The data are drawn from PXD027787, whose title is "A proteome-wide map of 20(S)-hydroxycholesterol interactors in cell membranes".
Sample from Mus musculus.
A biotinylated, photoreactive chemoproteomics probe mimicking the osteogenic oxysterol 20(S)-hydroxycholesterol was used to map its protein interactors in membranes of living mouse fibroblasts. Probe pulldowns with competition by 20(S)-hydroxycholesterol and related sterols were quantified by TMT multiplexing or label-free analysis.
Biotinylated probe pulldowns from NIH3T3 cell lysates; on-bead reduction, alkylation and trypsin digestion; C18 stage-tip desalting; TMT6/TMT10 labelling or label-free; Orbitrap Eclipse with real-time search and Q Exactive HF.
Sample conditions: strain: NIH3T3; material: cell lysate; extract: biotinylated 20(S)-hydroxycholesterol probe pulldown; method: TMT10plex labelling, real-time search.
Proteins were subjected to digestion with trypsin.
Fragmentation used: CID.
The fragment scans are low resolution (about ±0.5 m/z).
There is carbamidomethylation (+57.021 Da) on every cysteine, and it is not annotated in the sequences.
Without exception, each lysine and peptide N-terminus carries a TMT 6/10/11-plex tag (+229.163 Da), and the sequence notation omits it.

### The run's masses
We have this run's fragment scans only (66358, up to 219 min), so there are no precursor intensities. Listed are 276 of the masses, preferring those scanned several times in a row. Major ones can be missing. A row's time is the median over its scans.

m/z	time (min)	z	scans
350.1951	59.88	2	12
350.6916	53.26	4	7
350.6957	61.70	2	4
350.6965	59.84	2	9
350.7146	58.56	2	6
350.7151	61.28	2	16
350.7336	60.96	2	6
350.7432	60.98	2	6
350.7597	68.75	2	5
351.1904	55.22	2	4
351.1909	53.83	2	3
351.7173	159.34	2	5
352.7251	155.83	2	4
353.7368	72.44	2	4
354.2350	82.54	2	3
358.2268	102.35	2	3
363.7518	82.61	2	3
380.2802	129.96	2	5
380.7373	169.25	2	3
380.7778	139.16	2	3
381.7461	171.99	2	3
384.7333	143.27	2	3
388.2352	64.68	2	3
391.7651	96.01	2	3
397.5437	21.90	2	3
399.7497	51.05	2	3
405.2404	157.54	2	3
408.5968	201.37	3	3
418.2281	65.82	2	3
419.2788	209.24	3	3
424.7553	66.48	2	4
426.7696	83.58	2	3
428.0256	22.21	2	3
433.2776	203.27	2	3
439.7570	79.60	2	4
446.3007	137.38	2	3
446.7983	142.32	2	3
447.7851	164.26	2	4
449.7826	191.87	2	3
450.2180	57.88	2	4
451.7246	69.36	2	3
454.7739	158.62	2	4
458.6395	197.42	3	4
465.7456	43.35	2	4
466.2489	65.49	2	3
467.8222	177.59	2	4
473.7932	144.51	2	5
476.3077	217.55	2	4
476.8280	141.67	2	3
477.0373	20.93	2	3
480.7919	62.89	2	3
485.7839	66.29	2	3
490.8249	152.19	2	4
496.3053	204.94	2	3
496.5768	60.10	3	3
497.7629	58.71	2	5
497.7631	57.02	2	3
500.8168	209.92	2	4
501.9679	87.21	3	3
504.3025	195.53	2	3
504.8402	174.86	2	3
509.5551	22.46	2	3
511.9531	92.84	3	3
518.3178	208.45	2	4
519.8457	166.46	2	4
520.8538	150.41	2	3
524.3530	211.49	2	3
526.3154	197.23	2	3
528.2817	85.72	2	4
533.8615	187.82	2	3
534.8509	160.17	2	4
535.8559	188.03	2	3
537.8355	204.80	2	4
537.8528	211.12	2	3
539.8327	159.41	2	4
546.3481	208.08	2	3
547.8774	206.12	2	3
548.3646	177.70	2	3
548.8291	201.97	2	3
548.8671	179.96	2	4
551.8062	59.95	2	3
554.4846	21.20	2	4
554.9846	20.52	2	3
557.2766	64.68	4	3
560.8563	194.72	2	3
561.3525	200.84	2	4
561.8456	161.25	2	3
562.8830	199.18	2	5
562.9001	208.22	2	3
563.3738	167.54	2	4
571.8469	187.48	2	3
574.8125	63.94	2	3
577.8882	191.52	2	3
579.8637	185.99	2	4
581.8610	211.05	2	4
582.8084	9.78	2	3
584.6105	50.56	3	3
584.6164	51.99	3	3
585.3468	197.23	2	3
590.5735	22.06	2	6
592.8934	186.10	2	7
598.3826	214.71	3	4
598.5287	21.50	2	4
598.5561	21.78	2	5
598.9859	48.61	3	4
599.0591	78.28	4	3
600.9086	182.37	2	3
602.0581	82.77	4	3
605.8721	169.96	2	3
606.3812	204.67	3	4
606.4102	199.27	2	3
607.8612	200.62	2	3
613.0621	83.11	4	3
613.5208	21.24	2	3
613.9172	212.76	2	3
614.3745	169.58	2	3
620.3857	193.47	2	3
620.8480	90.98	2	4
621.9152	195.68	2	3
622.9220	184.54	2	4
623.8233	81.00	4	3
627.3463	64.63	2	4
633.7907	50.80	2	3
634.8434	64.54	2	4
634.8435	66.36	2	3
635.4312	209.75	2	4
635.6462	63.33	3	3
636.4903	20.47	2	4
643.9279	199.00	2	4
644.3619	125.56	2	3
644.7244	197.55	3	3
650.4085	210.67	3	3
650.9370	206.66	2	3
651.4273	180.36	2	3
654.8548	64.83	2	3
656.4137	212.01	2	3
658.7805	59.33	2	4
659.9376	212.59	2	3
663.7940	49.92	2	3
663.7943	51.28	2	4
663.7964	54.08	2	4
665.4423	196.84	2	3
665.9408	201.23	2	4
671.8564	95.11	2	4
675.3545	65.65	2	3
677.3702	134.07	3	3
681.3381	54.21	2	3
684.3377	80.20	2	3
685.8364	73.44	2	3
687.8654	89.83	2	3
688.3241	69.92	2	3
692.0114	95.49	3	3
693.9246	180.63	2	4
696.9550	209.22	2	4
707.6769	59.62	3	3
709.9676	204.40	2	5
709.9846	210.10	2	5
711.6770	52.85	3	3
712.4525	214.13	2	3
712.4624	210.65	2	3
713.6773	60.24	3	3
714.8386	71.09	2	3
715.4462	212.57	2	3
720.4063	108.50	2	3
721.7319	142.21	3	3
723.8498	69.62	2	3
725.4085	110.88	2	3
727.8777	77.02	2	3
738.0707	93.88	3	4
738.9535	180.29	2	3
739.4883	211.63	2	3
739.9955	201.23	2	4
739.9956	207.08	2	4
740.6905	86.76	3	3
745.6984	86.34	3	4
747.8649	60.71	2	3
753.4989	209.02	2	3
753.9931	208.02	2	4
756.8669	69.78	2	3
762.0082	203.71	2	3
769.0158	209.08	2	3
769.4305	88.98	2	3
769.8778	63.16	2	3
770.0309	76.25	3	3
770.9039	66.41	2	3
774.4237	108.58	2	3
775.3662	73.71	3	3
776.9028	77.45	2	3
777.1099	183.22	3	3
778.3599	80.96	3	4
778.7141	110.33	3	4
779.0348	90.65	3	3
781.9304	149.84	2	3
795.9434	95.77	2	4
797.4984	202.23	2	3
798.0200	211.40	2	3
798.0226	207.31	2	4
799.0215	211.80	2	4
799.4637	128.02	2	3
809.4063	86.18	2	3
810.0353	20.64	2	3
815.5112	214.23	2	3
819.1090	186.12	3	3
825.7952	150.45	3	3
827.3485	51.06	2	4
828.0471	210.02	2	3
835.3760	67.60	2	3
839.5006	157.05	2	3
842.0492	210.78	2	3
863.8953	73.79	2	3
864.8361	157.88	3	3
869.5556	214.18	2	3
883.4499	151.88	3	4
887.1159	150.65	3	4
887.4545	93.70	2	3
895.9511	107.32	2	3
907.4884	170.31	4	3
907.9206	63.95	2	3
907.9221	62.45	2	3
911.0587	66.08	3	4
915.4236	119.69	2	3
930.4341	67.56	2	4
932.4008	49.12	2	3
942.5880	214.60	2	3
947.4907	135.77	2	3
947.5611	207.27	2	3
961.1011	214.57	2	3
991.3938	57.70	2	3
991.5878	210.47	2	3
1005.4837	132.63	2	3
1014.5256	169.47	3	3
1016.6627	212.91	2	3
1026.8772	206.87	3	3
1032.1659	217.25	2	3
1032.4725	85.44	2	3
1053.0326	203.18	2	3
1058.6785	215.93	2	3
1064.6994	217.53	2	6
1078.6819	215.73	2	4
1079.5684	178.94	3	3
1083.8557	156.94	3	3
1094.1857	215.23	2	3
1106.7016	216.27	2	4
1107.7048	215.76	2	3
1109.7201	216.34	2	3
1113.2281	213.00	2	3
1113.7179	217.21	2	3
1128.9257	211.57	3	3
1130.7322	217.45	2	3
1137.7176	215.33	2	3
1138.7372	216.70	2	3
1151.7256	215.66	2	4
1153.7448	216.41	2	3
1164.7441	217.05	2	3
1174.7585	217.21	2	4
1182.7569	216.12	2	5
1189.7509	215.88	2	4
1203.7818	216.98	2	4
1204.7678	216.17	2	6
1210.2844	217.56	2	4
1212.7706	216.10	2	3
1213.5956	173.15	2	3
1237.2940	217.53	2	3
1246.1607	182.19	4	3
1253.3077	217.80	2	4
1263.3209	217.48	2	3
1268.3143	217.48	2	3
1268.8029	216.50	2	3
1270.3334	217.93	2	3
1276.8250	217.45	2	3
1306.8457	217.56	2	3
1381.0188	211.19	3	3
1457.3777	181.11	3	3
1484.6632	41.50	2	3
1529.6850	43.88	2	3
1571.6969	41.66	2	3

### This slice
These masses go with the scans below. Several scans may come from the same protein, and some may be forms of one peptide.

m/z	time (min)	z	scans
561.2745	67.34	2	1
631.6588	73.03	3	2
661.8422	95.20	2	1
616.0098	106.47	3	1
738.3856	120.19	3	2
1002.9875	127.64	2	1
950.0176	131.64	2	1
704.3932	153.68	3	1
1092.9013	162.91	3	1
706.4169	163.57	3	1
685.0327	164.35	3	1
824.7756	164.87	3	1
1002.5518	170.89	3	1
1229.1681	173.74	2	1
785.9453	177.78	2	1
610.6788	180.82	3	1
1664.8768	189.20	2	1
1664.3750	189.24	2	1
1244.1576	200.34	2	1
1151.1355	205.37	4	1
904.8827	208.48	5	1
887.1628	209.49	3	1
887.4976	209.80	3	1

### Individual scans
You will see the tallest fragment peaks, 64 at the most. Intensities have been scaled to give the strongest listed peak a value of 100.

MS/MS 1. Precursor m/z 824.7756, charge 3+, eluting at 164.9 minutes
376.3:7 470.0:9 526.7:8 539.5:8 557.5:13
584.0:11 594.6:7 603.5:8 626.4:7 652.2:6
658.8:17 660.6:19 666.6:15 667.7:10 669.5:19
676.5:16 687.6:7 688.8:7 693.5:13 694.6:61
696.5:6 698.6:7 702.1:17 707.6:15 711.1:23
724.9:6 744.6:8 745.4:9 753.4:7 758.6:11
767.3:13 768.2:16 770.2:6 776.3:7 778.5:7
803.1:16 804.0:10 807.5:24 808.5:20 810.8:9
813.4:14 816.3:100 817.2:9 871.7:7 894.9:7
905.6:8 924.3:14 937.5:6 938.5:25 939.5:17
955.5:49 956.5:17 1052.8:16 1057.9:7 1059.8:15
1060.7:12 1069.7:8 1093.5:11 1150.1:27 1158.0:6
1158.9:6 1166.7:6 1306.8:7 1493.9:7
Identified fragments: 626.4 [y5+]; 938.5 [y8+ +PQS]; 470.0 [y8++]; 658.8 [y12++]; 707.6 [y13++ +P]; 1059.8 [b8+]; 768.2 [b13++]; 816.3 [b14++ +P]; 924.3 [b16++ +QS]; 1093.5 [b19++ +PQL]; 1150.1 [b20++ +I]; 807.5 [b14-H2O++]; 939.5 [y8+ isotope]; 1060.7 [b8+ isotope]
First choice: M(+15.99)AGILDVNPFSGSPQSPQLIR
Match confidence: fairly high, 90%
Protein: Nucleoporin NDC1 (Ndc1, Q8VCB1)

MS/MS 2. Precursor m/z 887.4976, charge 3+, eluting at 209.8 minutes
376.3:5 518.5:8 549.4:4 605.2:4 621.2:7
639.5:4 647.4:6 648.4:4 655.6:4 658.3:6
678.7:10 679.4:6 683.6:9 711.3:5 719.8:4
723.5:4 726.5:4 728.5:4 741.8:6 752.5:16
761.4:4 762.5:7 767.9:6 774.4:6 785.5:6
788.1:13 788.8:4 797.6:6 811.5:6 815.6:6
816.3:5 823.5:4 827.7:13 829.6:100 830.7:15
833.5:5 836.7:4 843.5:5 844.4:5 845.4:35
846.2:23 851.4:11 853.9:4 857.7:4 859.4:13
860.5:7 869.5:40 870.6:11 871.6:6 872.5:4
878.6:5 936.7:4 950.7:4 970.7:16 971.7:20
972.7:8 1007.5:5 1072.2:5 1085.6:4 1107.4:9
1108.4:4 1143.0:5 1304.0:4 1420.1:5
Identified fragments: 376.3 [y1+ +K]; 518.5 [y3+ +AA]; 647.4 [y4+ +E]; 970.7 [y7+ +PLL]; 1304.0 [y10+ +FAD]; 683.6 [b5+]; 678.7 [b10++]; 845.4 [b13++ +FAD]
First choice: VGALIFCLHDFADPLLEAAK isolated at M+2
Match confidence: medium, 70%
Protein: Ceramide synthase 5 (Cers5, Q9D6K9), if the peptide is right

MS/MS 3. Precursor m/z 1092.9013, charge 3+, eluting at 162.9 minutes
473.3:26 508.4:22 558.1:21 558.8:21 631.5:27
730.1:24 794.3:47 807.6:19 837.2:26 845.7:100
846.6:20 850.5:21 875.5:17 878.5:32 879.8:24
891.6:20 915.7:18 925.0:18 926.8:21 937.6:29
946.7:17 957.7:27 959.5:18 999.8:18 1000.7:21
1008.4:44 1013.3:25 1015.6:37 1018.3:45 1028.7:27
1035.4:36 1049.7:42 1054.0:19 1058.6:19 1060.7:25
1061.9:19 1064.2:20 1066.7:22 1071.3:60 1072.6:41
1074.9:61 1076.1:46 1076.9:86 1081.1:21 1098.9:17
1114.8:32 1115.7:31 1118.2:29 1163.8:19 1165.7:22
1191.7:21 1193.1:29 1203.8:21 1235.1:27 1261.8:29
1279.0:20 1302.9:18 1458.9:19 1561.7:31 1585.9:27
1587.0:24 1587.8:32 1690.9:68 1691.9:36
Identified fragments: 473.3 [y2+ +PK]; 875.5 [y5+ +ECL]; 845.7 [y13++]; 1081.1 [y17++]; 1235.1 [y20++ +AHV]; 807.6 [b5+]; 878.5 [b6+ +A]; 1015.6 [b7+ +H]; 508.4 [b7++]; 1114.8 [b8+ +V]; 558.1 [b8++]; 1261.8 [b9+ +F]; 631.5 [b9++]; 1585.9 [b12+ +PVQ]; 999.8 [b16++]; 1064.2 [b17++ +E]; 1191.7 [b20-H2O++]; 1587.0 [b12+ isotope]
First choice: IYATEAHVFPVQPPFAEASDECLPK isolated at M+2
Match confidence: low, 55%
Protein: Nucleoporin NDC1 (Ndc1, Q8VCB1), if the peptide is right

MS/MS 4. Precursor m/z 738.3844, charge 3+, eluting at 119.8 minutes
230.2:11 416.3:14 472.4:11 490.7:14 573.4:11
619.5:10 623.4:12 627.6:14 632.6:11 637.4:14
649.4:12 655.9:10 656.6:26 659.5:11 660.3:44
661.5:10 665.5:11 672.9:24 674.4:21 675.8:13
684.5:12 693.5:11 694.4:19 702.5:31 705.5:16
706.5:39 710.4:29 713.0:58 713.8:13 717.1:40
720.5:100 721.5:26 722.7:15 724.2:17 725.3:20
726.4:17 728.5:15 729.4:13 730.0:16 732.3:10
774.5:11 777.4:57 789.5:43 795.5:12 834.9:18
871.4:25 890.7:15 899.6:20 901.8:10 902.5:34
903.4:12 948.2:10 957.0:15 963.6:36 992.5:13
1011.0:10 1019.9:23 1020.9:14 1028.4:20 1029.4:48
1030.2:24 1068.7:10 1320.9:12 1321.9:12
Identified fragments: 472.4 [y4+]; 656.6 [y12++]; 713.0 [y13++ +L]; 777.4 [y14++ +E]; 834.9 [y15++ +D]; 899.6 [y16++ +E]; 957.0 [y17++ +D]; 416.3 [b2+ +AD]; 660.3 [b4+ +ED]; 789.5 [b5+ +E]; 902.5 [b6+ +L]; 871.4 [b14++]; 795.5 [y7-NH3+]; 661.5 [b4+ isotope]; 903.4 [b6+ isotope]
First choice: ADEDELPSFPAPSRPLSR
Match confidence: high, 99%
Protein: Protoheme IX farnesyltransferase, mitochondrial (Cox10, Q8CFY5)

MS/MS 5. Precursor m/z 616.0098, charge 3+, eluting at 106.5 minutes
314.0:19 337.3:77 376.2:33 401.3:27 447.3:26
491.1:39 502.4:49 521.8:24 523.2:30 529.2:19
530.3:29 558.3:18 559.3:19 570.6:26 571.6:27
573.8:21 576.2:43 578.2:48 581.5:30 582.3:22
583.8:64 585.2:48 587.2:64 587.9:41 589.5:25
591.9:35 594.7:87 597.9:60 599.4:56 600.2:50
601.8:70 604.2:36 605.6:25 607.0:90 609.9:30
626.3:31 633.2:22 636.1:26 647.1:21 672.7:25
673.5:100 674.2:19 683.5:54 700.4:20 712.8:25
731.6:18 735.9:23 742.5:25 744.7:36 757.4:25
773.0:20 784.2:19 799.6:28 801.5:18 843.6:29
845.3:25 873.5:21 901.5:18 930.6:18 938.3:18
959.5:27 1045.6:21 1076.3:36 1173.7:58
Identified fragments: 376.2 [y1+ +K]; 447.3 [y2+ +A]; 673.5 [y4+ +PE]; 337.3 [y4++]; 801.5 [y5+ +Q]; 401.3 [y5++]; 502.4 [y7++ +SD]; 570.6 [b3+ +QVL]; 683.5 [b4+ +I]; 843.6 [b5+ +C]; 930.6 [b6+ +S]; 1045.6 [b7+ +D]; 523.2 [b7++]; 1173.7 [b8+ +Q]; 587.2 [b8++]; 636.1 [b9++ +P]; 700.4 [b10++ +E]; 735.9 [b11++ +A]
First choice: QVLICSDQPEAK
Match confidence: high, 99%
Protein: Metalloreductase STEAP3 (Steap3, Q8CI59)

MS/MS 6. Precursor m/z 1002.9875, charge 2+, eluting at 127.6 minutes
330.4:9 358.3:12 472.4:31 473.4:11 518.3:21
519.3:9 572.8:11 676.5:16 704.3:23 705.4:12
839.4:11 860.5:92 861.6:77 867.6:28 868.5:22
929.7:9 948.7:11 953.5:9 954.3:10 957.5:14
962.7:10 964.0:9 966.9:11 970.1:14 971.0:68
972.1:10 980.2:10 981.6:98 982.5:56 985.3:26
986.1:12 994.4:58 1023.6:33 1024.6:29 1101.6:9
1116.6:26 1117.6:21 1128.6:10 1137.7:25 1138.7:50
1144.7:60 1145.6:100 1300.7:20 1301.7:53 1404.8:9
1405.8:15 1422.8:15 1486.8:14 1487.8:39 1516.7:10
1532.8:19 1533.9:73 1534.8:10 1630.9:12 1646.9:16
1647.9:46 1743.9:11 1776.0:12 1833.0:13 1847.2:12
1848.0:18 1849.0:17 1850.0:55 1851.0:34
Identified fragments: 472.4 [y4+]; 860.5 [y7+ +PYQ]; 1023.6 [y8+ +Y]; 1137.7 [y9+ +N]; 1300.7 [y10+ +Y]; 1486.8 [y11+ +W]; 1646.9 [y12+ +C]; 358.3 [b1+ +Q]; 518.3 [b2+ +C]; 704.3 [b3+ +W]; 867.6 [b4+ +Y]; 981.6 [b5+ +N]; 1144.7 [b6+ +Y]; 1404.8 [b8+ +PY]; 1532.8 [b9+ +Q]; 330.4 [a1+]; 676.5 [a3+]; 839.4 [a4+]; 953.5 [a5+]; 1116.6 [a6+]; 994.4 [precursor-NH3++]; 473.4 [y4+ isotope]; 519.3 [b2+ isotope]; 705.4 [b3+ isotope]; 982.5 [b5+ isotope]
First choice: QCWYNYPYQPLSR isolated at M+1
Match confidence: fairly high, 95%
Protein: Ceramide synthase 5 (Cers5, Q9D6K9)

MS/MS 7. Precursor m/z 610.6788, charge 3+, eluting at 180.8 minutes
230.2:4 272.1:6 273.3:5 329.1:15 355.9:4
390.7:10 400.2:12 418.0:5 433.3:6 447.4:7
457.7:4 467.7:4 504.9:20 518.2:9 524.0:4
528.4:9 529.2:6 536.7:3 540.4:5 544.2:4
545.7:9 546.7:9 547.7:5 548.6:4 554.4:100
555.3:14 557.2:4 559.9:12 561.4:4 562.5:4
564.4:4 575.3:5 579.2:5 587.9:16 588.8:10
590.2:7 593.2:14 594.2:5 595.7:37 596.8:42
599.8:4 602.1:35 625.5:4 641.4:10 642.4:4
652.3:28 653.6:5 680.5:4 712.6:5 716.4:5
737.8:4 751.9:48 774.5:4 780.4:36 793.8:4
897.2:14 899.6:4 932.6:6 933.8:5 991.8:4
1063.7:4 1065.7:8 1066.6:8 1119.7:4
Identified fragments: 272.1 [y2+ +PR]; 329.1 [y3+ +G]; 400.2 [y4+ +A]; 528.4 [y5+ +Q]; 641.4 [y6+ +L]; 712.6 [y7+ +A]; 774.5 [b5+]; 932.6 [b7+ +SA]; 559.9 [b8++ +W]; 595.7 [b9++ +A]; 652.3 [b10++ +L]; 751.9 [b12++ +QA]; 780.4 [b13++ +G]; 642.4 [y6+ isotope]
First choice: AFNVISAWALQAGPR
Match confidence: fairly high, 90%
Protein: Metalloreductase STEAP3 (Steap3, Q8CI59)

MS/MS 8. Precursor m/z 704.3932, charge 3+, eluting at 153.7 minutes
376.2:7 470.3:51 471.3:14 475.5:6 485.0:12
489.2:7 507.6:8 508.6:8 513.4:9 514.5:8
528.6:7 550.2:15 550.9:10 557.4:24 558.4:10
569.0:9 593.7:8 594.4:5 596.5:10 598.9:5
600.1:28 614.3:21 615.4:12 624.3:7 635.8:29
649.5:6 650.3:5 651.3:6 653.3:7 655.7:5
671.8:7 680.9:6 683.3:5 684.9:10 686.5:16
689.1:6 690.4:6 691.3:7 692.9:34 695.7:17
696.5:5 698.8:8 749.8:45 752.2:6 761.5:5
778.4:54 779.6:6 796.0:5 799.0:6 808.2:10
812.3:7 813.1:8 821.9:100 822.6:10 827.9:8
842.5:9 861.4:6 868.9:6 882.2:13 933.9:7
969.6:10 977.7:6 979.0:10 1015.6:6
Identified fragments: 470.3 [y4+]; 557.4 [y5+ +S]; 842.5 [y8+ +DLG]; 598.9 [y12++]; 649.5 [y13++ +T]; 600.1 [b10++]; 635.8 [b11++ +A]; 778.4 [b14++ +DLG]; 821.9 [b15++ +S]; 614.3 [y6+ or b4+]; 692.9 [y14++ or b12++]; 749.8 [y15++ or b13++]; 471.3 [y4+ isotope]; 558.4 [y5+ isotope]
First choice: GNVNLSTAIVADLGSPPTR
Match confidence: fairly high, 90%
Protein: Major facilitator superfamily domain-containing protein 10 (Mfsd10, Q9D2V8)

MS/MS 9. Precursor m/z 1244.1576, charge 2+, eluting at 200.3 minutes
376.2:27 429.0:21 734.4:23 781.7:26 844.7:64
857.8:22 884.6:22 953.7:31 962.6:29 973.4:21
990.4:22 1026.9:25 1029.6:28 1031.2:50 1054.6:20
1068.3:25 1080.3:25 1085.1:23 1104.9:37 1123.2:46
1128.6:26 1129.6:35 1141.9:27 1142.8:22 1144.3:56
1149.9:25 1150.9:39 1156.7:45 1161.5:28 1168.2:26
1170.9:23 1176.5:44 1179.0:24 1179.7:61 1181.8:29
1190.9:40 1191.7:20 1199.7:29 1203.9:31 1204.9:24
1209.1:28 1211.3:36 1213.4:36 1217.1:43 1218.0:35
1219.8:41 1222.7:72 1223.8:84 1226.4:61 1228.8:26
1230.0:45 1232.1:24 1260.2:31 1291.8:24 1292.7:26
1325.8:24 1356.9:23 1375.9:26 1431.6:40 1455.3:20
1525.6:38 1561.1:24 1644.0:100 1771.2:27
Identified fragments: no ion series assigned
First choice: none found

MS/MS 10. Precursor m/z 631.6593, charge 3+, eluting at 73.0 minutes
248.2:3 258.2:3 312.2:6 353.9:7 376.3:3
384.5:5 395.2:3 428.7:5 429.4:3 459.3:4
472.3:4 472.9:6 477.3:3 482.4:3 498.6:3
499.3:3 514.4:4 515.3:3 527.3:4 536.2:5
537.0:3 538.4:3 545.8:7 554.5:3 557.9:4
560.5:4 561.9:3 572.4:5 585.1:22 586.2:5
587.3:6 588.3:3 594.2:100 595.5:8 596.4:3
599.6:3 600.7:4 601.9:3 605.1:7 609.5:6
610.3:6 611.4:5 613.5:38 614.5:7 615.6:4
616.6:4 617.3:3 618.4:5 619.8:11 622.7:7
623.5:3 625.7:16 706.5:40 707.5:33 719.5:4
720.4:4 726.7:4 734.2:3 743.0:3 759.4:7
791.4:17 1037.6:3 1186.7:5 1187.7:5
Identified fragments: 312.2 [y2+ +HR]; 609.5 [y5+ +PAE]; 706.5 [y6+ +P]; 618.4 [b4+]; 719.5 [b5+ +T]; 1186.7 [b9+]; 594.2 [b9++]; 726.7 [b12++ +PPA]; 791.4 [b13++ +E]; 585.1 [b9-H2O++]; 625.7 [precursor-H2O+++]; 1187.7 [b9+ isotope]
First choice: FAAVTHSQDPPAEHR isolated at M+1
Match confidence: high, 99%
Protein: Major facilitator superfamily domain-containing protein 10 (Mfsd10, Q9D2V8)

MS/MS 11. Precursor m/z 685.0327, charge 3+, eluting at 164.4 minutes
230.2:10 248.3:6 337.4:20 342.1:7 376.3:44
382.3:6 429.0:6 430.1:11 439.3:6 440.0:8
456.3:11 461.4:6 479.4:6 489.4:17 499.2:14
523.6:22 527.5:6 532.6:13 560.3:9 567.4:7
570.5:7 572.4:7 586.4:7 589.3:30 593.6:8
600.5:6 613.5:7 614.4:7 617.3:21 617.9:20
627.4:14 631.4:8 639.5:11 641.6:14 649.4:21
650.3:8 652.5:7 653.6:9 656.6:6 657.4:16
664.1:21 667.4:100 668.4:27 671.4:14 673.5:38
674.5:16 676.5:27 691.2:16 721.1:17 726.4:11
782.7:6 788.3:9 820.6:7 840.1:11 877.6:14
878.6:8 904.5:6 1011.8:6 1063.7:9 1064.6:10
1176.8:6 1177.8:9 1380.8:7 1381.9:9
Identified fragments: 376.3 [y1+ +K]; 673.5 [y4+ +PAE]; 337.4 [y4++]; 820.6 [y5+ +M(+15.99)]; 877.6 [y6+ +G]; 439.3 [y6++]; 1063.7 [b8+]; 532.6 [b8++]; 1176.8 [b9+ +I]; 589.3 [b9++]; 617.3 [b10++ +G]; 1380.8 [b11+ +M(+15.99)]; 691.2 [b11++]; 656.6 [y4-NH3+]; 523.6 [b8-H2O++]; 674.5 [y4+ isotope]; 878.6 [y6+ isotope]
First choice: GVDWFASAIGM(+15.99)PAEK
Match confidence: fairly high, 90%
Protein: Major facilitator superfamily domain-containing protein 10 (Mfsd10, Q9D2V8)

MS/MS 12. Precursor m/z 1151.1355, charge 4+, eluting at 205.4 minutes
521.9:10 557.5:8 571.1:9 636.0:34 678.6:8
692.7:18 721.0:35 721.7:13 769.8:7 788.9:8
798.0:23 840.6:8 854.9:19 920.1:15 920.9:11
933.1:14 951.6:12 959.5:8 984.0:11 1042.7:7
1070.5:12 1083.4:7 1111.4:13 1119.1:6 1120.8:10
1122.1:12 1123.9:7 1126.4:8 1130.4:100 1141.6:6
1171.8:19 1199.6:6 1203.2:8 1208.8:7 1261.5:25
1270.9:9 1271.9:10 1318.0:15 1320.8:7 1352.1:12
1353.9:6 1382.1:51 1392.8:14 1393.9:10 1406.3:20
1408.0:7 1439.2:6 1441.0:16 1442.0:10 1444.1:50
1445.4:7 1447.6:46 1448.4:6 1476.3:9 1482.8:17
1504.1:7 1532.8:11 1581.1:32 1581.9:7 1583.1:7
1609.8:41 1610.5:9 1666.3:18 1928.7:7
Identified fragments: 1392.8 [y12+]; 1130.4 [y20++]; 1318.0 [y23++ +IFD]; 1353.9 [y24++ +A]; 1382.1 [y25++ +G]; 1532.8 [y28++ +GIM]; 1581.1 [y29++ +P]; 1609.8 [y30++ +G]; 1666.3 [y31++ +L]; 1111.4 [y31+++]; 1042.7 [b6+]; 521.9 [b6++]; 1141.6 [b7+ +V]; 1270.9 [b8+ +E]; 636.0 [b8++]; 692.7 [b9++ +L]; 1441.0 [b10+ +G]; 721.0 [b10++]; 769.8 [b11++ +P]; 920.1 [b14++ +GIM]; 984.0 [b16++ +GA]; 1171.8 [b19++ +IFD]; 1352.1 [b35+++]; 1444.1 [b37+++ +YI]; 1123.9 [b7-H2O+]; 798.0 [b12++ or y14++]; 854.9 [b13++ or y15++]; 1122.1 [y20-NH3++ or y20-H2O++]; 1261.5 [y22++ or y11-H2O+]; 1447.6 [y26++ or b24++]; 1393.9 [y12+ isotope]; 1442.0 [b10+ isotope]
First choice: TGKPLSVELGPGIMGAIFDGIQ(+0.98)RPLSDISSQTQSIYIPR
Match confidence: low, 40%
Alternative assignments: TGKPLSVELGPGIMGAIFDGIQRPLSDISSQ(+0.98)TQSIYIPR (very low, 25%); TGKPLSVELGPGIMGAIFDGIQRPLSDISSQTQSIYIPR isolated at M+1 (very low, 15%); TGKPLSVELGPGIMGAIFDGIQRPLSDISSQTQ(+0.98)SIYIPR (very low, 10%)
Protein: V-type proton ATPase catalytic subunit A (Atp6v1a, P50516)

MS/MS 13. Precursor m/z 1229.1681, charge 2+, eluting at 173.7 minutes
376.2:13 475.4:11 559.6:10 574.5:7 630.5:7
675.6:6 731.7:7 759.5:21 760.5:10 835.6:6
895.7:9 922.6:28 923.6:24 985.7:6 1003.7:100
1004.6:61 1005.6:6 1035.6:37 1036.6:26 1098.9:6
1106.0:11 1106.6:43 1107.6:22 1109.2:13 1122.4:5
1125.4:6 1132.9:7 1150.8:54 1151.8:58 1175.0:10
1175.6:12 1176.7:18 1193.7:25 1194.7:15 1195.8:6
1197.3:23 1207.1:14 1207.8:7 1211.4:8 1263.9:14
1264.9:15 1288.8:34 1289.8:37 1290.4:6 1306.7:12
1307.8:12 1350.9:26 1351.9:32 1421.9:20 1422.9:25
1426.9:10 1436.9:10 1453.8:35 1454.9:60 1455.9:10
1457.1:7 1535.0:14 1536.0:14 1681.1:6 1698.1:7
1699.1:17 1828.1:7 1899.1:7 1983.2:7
Identified fragments: 376.2 [y1+ +K]; 475.4 [y2+ +V]; 574.5 [y3+ +V]; 675.6 [y4+ +T]; 835.6 [y5+ +C]; 1003.7 [y7+ +PA]; 1150.8 [y8+ +F]; 1263.9 [y9+ +L]; 1350.9 [y10+ +S]; 1421.9 [y11+ +A]; 1535.0 [y12+ +L]; 1698.1 [y13+ +Y]; 630.5 [b4+]; 759.5 [b5+ +E]; 922.6 [b6+ +Y]; 1035.6 [b7+ +L]; 1106.6 [b8+ +A]; 1193.7 [b9+ +S]; 1306.7 [b10+ +L]; 1453.8 [b11+ +F]; 985.7 [y7-H2O+]; 1681.1 [y13-NH3+]; 1175.6 [b9-H2O+]; 1176.7 [b9-NH3+]; 1288.8 [b10-H2O+]; 1289.8 [b10-NH3+]; 760.5 [b5+ isotope]; 1004.6 [y7+ isotope]; 1036.6 [b7+ isotope]; 1107.6 [b8+ isotope]; 1194.7 [b9+ isotope]; 1307.8 [b10+ isotope]; 1536.0 [y12+ isotope]
First choice: QSNAEYLASLFPACTVVK isolated at M+1
Match confidence: high, 99%
Protein: Metalloreductase STEAP3 (Steap3, Q8CI59)

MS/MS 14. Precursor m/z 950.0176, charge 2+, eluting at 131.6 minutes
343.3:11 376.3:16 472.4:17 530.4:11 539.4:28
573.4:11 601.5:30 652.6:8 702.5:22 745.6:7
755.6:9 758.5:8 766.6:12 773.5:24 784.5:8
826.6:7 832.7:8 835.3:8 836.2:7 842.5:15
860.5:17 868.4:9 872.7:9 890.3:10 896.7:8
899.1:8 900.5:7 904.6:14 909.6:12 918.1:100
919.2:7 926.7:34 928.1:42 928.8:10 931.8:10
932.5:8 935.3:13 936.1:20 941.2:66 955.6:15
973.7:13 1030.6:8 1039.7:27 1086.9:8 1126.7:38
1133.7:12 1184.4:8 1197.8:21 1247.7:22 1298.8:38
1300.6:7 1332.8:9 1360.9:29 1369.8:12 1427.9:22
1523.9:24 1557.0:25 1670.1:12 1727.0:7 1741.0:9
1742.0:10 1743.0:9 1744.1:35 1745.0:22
Identified fragments: 376.3 [y1+ +K]; 539.4 [y2+ +Y]; 652.6 [y3+ +I]; 766.6 [y4+ +N]; 926.7 [y5+ +C]; 1039.7 [y6+ +L]; 1126.7 [y7+ +S]; 1197.8 [y8+ +A]; 1298.8 [y9+ +T]; 1427.9 [y10+ +E]; 1557.0 [y11+ +E]; 343.3 [b1+ +I]; 472.4 [b2+ +E]; 601.5 [b3+ +E]; 702.5 [b4+ +T]; 773.5 [b5+ +A]; 860.5 [b6+ +S]; 973.7 [b7+ +L]; 1133.7 [b8+ +C]; 1247.7 [b9+ +N]; 1360.9 [b10+ +I]; 1523.9 [b11+ +Y]; 909.6 [y5-NH3+]; 755.6 [b5-H2O+]; 842.5 [b6-H2O+]; 955.6 [b7-H2O+]; 573.4 [a3+]; 745.6 [a5+]; 1332.8 [a10+]; 941.2 [precursor-H2O++]
First choice: IEETASLCNIYK
Match confidence: high, 99%
Protein: UL16 binding protein 1 (Ulbp1, Q8HWA3)

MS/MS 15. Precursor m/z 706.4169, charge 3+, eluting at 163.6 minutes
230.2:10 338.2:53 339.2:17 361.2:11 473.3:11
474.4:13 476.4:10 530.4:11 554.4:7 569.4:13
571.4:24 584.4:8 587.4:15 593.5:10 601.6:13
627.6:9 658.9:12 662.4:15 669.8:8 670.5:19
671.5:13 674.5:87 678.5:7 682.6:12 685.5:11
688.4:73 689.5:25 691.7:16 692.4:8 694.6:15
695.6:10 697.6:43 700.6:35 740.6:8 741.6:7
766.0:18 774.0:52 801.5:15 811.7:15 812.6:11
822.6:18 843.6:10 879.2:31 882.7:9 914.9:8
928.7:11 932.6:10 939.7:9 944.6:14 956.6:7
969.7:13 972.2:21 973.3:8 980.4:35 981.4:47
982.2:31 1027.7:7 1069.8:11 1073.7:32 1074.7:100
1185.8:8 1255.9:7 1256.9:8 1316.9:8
Identified fragments: 571.4 [y5+]; 928.7 [y6+ +K]; 1027.7 [y7+ +V]; 1185.8 [y9+ +GT]; 593.5 [y9++]; 1316.9 [y10+ +M]; 658.9 [y10++]; 766.0 [y12++ +TI]; 879.2 [y14++ +LI]; 361.2 [b1+ +M]; 587.4 [b3+ +LI]; 688.4 [b4+ +T]; 801.5 [b5+ +I]; 932.6 [b6+ +M]; 774.0 [b10++]; 914.9 [b13++ +PNA]; 972.2 [b14++ +N]; 554.4 [y5-NH3+]; 584.4 [y9-H2O++]; 569.4 [b3-H2O+]; 670.5 [b4-H2O+]; 474.4 [y4+ or b2+]; 822.6 [y13++ or b11++]; 700.6 [precursor-H2O+++]; 689.5 [b4+ isotope]
First choice: MLITIMGTVKPNANR
Match confidence: high, 99%
Protein: Galectin-3 (Lgals3, P16110)

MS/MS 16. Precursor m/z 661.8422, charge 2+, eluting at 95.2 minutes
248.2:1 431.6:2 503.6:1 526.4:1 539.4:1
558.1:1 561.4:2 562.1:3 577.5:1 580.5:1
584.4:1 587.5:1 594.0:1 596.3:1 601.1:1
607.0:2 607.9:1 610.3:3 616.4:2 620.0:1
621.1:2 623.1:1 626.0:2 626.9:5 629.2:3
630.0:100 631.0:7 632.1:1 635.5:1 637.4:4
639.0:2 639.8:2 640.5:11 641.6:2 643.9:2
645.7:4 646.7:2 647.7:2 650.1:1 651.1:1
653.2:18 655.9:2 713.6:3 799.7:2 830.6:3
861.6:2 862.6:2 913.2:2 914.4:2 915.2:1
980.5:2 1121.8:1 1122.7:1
Identified fragments: 610.3 [y5+]; 713.6 [b4+]
First choice: LQLEACGM(+15.99)R
Match confidence: fairly high, 90%
Protein: Golgi phosphoprotein 3 (Golph3, Q9CRA5)

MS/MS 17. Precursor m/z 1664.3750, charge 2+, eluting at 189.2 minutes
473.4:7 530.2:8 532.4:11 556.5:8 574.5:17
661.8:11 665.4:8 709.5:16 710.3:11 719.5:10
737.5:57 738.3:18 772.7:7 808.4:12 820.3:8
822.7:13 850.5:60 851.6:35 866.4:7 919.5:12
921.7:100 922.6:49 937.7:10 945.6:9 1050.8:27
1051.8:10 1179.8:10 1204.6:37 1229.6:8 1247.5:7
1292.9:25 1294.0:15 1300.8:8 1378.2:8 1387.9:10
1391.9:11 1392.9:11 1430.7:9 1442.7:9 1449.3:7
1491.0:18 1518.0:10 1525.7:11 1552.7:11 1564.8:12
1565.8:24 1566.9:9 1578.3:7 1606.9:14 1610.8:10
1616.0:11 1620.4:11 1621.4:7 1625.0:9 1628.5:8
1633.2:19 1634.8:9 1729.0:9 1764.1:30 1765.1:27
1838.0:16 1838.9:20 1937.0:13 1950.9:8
Identified fragments: 532.4 [y3+ +GVK]; 937.7 [y6+ +EFE]; 1050.8 [y7+ +L]; 1179.8 [y8+ +E]; 1292.9 [y9+ +L]; 1391.9 [y10+ +V]; 1491.0 [y11+ +V]; 1764.1 [y14+ +ASD]; 1204.6 [y20++]; 1378.2 [y23++ +YIA]; 473.4 [b3+ +GSV]; 574.5 [b4+ +T]; 737.5 [b5+ +Y]; 850.5 [b6+ +I]; 921.7 [b7+ +A]; 1564.8 [b13+]; 1838.0 [b16+ +ASD]; 1937.0 [b17+ +V]; 556.5 [b4-H2O+]; 719.5 [b5-H2O+]; 709.5 [a5+]; 822.7 [a6+]; 738.3 [b5+ isotope]; 851.6 [b6+ isotope]; 922.6 [b7+ isotope]; 1051.8 [y7+ isotope]; 1294.0 [y9+ isotope]; 1392.9 [y10+ isotope]; 1765.1 [y14+ isotope]; 1838.9 [b16+ isotope]
First choice: GSVTYIAPPGNYDASDVVLELEFEGVK
Match confidence: high, 99%
Protein: V-type proton ATPase catalytic subunit A (Atp6v1a, P50516)

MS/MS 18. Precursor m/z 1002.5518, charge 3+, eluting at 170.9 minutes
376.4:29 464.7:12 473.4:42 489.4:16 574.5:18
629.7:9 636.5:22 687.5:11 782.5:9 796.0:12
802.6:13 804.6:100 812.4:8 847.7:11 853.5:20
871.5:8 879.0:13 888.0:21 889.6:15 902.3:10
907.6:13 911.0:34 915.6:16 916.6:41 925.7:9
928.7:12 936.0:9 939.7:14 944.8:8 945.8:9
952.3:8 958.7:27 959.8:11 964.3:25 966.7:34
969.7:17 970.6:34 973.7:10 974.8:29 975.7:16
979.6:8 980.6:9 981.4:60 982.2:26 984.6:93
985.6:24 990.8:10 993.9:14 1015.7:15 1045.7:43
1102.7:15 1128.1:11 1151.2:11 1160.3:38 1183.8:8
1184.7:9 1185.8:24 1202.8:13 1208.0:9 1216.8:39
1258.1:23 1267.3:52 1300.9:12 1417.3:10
Identified fragments: 376.4 [y1+ +K]; 473.4 [y2+ +P]; 574.5 [y3+ +T]; 687.5 [y4+ +I]; 802.6 [y5+ +D]; 916.6 [y6+ +N]; 1015.7 [y7+ +V]; 1185.8 [y9+ +GL]; 1300.9 [y10+ +D]; 928.7 [b4+]; 629.7 [b7++ +SLE]; 796.0 [b9++ +WM(+15.99)]; 853.5 [b10++ +D]; 911.0 [b11++ +D]; 1045.7 [b14++ +GLV]; 1102.7 [b15++ +N]; 1160.3 [b16++ +D]; 1216.8 [b17++ +I]; 1267.3 [b18++ +T]; 1151.2 [b16-H2O++]; 939.7 [y14++ or b12++]
First choice: KLIDSLEWM(+15.99)DDGLVNDITPK
Match confidence: high, 99%
Protein: Fatty acyl-CoA reductase 1 (Far1, Q922J9)

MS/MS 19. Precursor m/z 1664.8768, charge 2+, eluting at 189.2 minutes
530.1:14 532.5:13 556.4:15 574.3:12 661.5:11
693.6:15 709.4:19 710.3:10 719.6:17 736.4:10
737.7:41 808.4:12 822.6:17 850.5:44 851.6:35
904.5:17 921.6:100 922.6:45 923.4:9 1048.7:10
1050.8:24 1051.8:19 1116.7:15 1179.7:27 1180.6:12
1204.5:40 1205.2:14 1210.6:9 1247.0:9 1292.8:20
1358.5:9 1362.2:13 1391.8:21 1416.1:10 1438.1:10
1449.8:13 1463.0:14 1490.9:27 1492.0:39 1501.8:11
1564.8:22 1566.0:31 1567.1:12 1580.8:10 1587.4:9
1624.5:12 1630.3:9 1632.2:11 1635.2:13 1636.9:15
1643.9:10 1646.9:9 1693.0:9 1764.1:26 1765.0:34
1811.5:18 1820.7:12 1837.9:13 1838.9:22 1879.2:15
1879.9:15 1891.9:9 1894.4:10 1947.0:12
Identified fragments: 532.5 [y3+ +GVK]; 661.5 [y4+ +E]; 808.4 [y5+ +F]; 1050.8 [y7+ +LE]; 1179.7 [y8+ +E]; 1292.8 [y9+ +L]; 1391.8 [y10+ +V]; 1490.9 [y11+ +V]; 1693.0 [y13+ +SD]; 1764.1 [y14+ +A]; 1879.2 [y15+ +D]; 1204.5 [y20++]; 574.3 [b4+]; 850.5 [b6+ +YI]; 921.6 [b7+ +A]; 1449.8 [b12+]; 1564.8 [b13+ +D]; 1837.9 [b16+ +ASD]; 556.4 [b4-H2O+]; 709.4 [a5+]; 822.6 [a6+]; 922.6 [b7+ isotope]; 1051.8 [y7+ isotope]; 1180.6 [y8+ isotope]; 1765.0 [y14+ isotope]
First choice: GSVTYIAPPGNYDASDVVLELEFEGVK isolated at M+1
Match confidence: high, 99%
Protein: V-type proton ATPase catalytic subunit A (Atp6v1a, P50516)

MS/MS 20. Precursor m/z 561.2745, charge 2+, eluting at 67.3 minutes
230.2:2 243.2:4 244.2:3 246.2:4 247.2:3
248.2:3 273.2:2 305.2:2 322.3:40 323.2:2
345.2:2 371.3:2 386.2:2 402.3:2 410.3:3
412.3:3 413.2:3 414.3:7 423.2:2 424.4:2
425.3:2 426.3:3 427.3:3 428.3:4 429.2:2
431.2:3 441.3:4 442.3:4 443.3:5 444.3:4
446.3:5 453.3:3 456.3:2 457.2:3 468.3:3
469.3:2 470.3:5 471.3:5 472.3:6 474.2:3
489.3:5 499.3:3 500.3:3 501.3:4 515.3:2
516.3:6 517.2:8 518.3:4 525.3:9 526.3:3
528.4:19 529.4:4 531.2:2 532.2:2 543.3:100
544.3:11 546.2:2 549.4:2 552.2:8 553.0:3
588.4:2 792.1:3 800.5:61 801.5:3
Identified fragments: 322.3 [y2+ +FR]; 345.2 [b1+ +D]; 474.2 [b2+ +E]; 800.5 [b5+ +NPD]; 305.2 [y2-NH3+]; 516.3 [y4-H2O+]; 517.2 [y4-NH3+]; 446.3 [a2+]; 552.2 [precursor-H2O++]; 801.5 [b5+ isotope]
First choice: DENPDFR
Match confidence: medium, 75%
Protein: Fatty acyl-CoA reductase 1 (Far1, Q922J9), if the peptide is right

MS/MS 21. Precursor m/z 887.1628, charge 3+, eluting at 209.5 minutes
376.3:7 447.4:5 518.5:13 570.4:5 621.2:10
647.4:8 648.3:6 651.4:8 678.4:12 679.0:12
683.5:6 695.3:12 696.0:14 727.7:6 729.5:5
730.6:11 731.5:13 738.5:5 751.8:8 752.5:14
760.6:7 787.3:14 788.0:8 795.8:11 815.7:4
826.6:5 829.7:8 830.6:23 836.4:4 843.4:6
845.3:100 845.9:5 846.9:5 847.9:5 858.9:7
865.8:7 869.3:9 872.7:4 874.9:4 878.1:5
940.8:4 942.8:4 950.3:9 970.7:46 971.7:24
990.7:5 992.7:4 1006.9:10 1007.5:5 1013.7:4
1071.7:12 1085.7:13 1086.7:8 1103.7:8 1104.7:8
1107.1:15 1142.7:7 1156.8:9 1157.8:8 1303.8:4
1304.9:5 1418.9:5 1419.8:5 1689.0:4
Identified fragments: 376.3 [y1+ +K]; 447.4 [y2+ +A]; 518.5 [y3+ +A]; 647.4 [y4+ +E]; 760.6 [y5+ +L]; 970.7 [y7+ +PL]; 1085.7 [y8+ +D]; 1156.8 [y9+ +A]; 1303.8 [y10+ +F]; 1418.9 [y11+ +D]; 570.4 [b4+]; 683.5 [b5+ +I]; 830.6 [b6+ +F]; 990.7 [b7+ +C]; 1103.7 [b8+ +L]; 621.2 [b9++ +H]; 678.4 [b10++ +D]; 751.8 [b11++ +F]; 787.3 [b12++ +A]; 1689.0 [b13+ +D]; 845.3 [b13++]; 950.3 [b15++ +PL]; 1006.9 [b16++ +L]; 1107.1 [b18++ +EA]; 971.7 [y7+ isotope]; 1086.7 [y8+ isotope]; 1157.8 [y9+ isotope]; 1419.8 [y11+ isotope]
First choice: VGALIFCLHDFADPLLEAAK isolated at M+1
Match confidence: high, 99%
Protein: Ceramide synthase 5 (Cers5, Q9D6K9)

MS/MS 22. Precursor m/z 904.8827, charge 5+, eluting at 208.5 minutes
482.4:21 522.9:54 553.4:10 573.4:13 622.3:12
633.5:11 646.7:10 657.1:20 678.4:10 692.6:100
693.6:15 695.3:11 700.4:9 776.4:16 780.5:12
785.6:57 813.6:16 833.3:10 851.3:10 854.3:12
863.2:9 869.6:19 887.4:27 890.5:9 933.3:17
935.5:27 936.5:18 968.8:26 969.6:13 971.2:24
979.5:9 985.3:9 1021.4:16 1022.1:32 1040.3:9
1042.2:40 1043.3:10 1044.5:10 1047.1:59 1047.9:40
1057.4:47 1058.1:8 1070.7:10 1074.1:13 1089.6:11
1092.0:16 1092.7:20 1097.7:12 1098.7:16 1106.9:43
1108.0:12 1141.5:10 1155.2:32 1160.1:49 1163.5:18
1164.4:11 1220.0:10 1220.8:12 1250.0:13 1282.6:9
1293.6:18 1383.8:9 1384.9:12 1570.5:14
Identified fragments: 633.5 [y3+ +TRK]; 971.2 [y12++]; 1057.4 [y14++ +AT]; 1106.9 [y15++ +V]; 1220.0 [y17++ +LL]; 1293.6 [y18++ +F]; 1160.1 [y29+++]; 1044.5 [b7+]; 522.9 [b7++]; 657.1 [b11++]; 1383.8 [b12+ +A]; 692.6 [b12++]; 933.3 [b17++]; 968.8 [b18++ +A]; 1042.2 [b19++ +F]; 1098.7 [b20++ +L]; 1155.2 [b21++ +L]; 1570.5 [b29-H2O++]; 1089.6 [b20-H2O++ or y26+++]
First choice: YRPEPGDGPGGAPPSAEAFLLVATAYETLKDEETRK
Match confidence: high, 99%
Protein: DnaJ homolog subfamily C member 25 (Dnajc25, A2ALW5)

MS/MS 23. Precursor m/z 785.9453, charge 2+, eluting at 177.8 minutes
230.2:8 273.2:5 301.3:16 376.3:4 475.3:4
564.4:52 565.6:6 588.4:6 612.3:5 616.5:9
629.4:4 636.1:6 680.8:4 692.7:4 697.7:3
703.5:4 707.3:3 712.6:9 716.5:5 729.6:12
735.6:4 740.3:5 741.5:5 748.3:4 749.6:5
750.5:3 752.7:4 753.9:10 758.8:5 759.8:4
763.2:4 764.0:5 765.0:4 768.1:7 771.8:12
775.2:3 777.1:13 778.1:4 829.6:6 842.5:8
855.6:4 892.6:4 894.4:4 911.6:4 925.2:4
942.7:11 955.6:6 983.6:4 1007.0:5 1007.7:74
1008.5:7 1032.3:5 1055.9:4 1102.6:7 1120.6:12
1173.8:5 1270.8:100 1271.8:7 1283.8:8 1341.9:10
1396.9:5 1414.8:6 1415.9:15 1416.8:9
Identified fragments: 564.4 [y4+]; 842.5 [y6+ +YD]; 955.6 [y7+ +L]; 1173.8 [y9+ +AF]; 1270.8 [y10+ +P]; 636.1 [y10++]; 301.3 [b1+ +A]; 616.5 [b4+ +PAF]; 729.6 [b5+ +L]; 892.6 [b6+ +Y]; 1007.7 [b7+ +D]; 1120.6 [b8+ +I]; 1283.8 [b9+ +Y]; 1396.9 [b10+ +L]; 273.2 [a1+]; 588.4 [a4+]; 777.1 [precursor-H2O++]; 1008.5 [b7+ isotope]; 1271.8 [y10+ isotope]
First choice: APAFLYDIYLR
Match confidence: high, 99%
Protein: Fatty acyl-CoA reductase 1 (Far1, Q922J9)

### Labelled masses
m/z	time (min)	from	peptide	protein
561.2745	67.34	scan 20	DENPDFR (uncertain)	Far1, if the peptide is right
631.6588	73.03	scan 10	FAAVTHSQDPPAEHR isolated at M+1	Mfsd10
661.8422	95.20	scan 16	LQLEACGM(+15.99)R	Golph3
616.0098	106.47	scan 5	QVLICSDQPEAK	Steap3
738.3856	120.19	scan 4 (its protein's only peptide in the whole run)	ADEDELPSFPAPSRPLSR	Cox10 (rests on one peptide)
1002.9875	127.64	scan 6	QCWYNYPYQPLSR isolated at M+1	Cers5
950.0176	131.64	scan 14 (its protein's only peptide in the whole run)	IEETASLCNIYK	Ulbp1 (rests on one peptide)
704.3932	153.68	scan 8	GNVNLSTAIVADLGSPPTR	Mfsd10
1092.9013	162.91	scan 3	IYATEAHVFPVQPPFAEASDECLPK isolated at M+2 (uncertain)	Ndc1, if the peptide is right
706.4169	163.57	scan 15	MLITIMGTVKPNANR	Lgals3
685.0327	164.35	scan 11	GVDWFASAIGM(+15.99)PAEK	Mfsd10
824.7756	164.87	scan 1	M(+15.99)AGILDVNPFSGSPQSPQLIR	Ndc1
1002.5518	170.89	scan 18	KLIDSLEWM(+15.99)DDGLVNDITPK	Far1
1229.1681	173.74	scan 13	QSNAEYLASLFPACTVVK isolated at M+1	Steap3
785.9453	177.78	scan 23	APAFLYDIYLR	Far1
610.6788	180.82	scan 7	AFNVISAWALQAGPR	Steap3
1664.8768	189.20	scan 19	GSVTYIAPPGNYDASDVVLELEFEGVK isolated at M+1	Atp6v1a
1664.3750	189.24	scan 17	GSVTYIAPPGNYDASDVVLELEFEGVK	Atp6v1a
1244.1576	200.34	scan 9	unlabelled	-
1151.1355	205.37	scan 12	TGKPLSVELGPGIMGAIFDGIQ(+0.98)RPLSDISSQTQSIYIPR (modification uncertain)	Atp6v1a
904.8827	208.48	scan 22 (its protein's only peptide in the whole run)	YRPEPGDGPGGAPPSAEAFLLVATAYETLKDEETRK	Dnajc25 (rests on one peptide)
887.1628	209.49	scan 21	VGALIFCLHDFADPLLEAAK isolated at M+1	Cers5
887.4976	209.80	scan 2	VGALIFCLHDFADPLLEAAK isolated at M+2 (uncertain)	Cers5, if the peptide is right

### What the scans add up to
- Scans 5, 7 and 13: 3 peptides of Metalloreductase STEAP3 (Steap3, Q8CI59). These scans cover residues 127-159 and 164-175 of its 488 residues.
- Scans 6 and 21: 2 peptides of Ceramide synthase 5 (Cers5, Q9D6K9). These scans cover residues 173-185 and 239-258 of its 414 residues. Scan 2 may belong here too.
- Scans 8, 10 and 11: 3 peptides of Major facilitator superfamily domain-containing protein 10 (Mfsd10, Q9D2V8). These scans cover residues 68-82, 156-174 and 255-269 of its 456 residues.
- Scans 12, 17 and 19: 2 peptides of V-type proton ATPase catalytic subunit A (Atp6v1a, P50516). These scans cover residues 82-120 and 174-200 of its 617 residues.
- Scans 18 and 23: 2 peptides of Fatty acyl-CoA reductase 1 (Far1, Q922J9). These scans cover residues 176-195 and 359-369 of its 515 residues. Scan 20 may belong here too.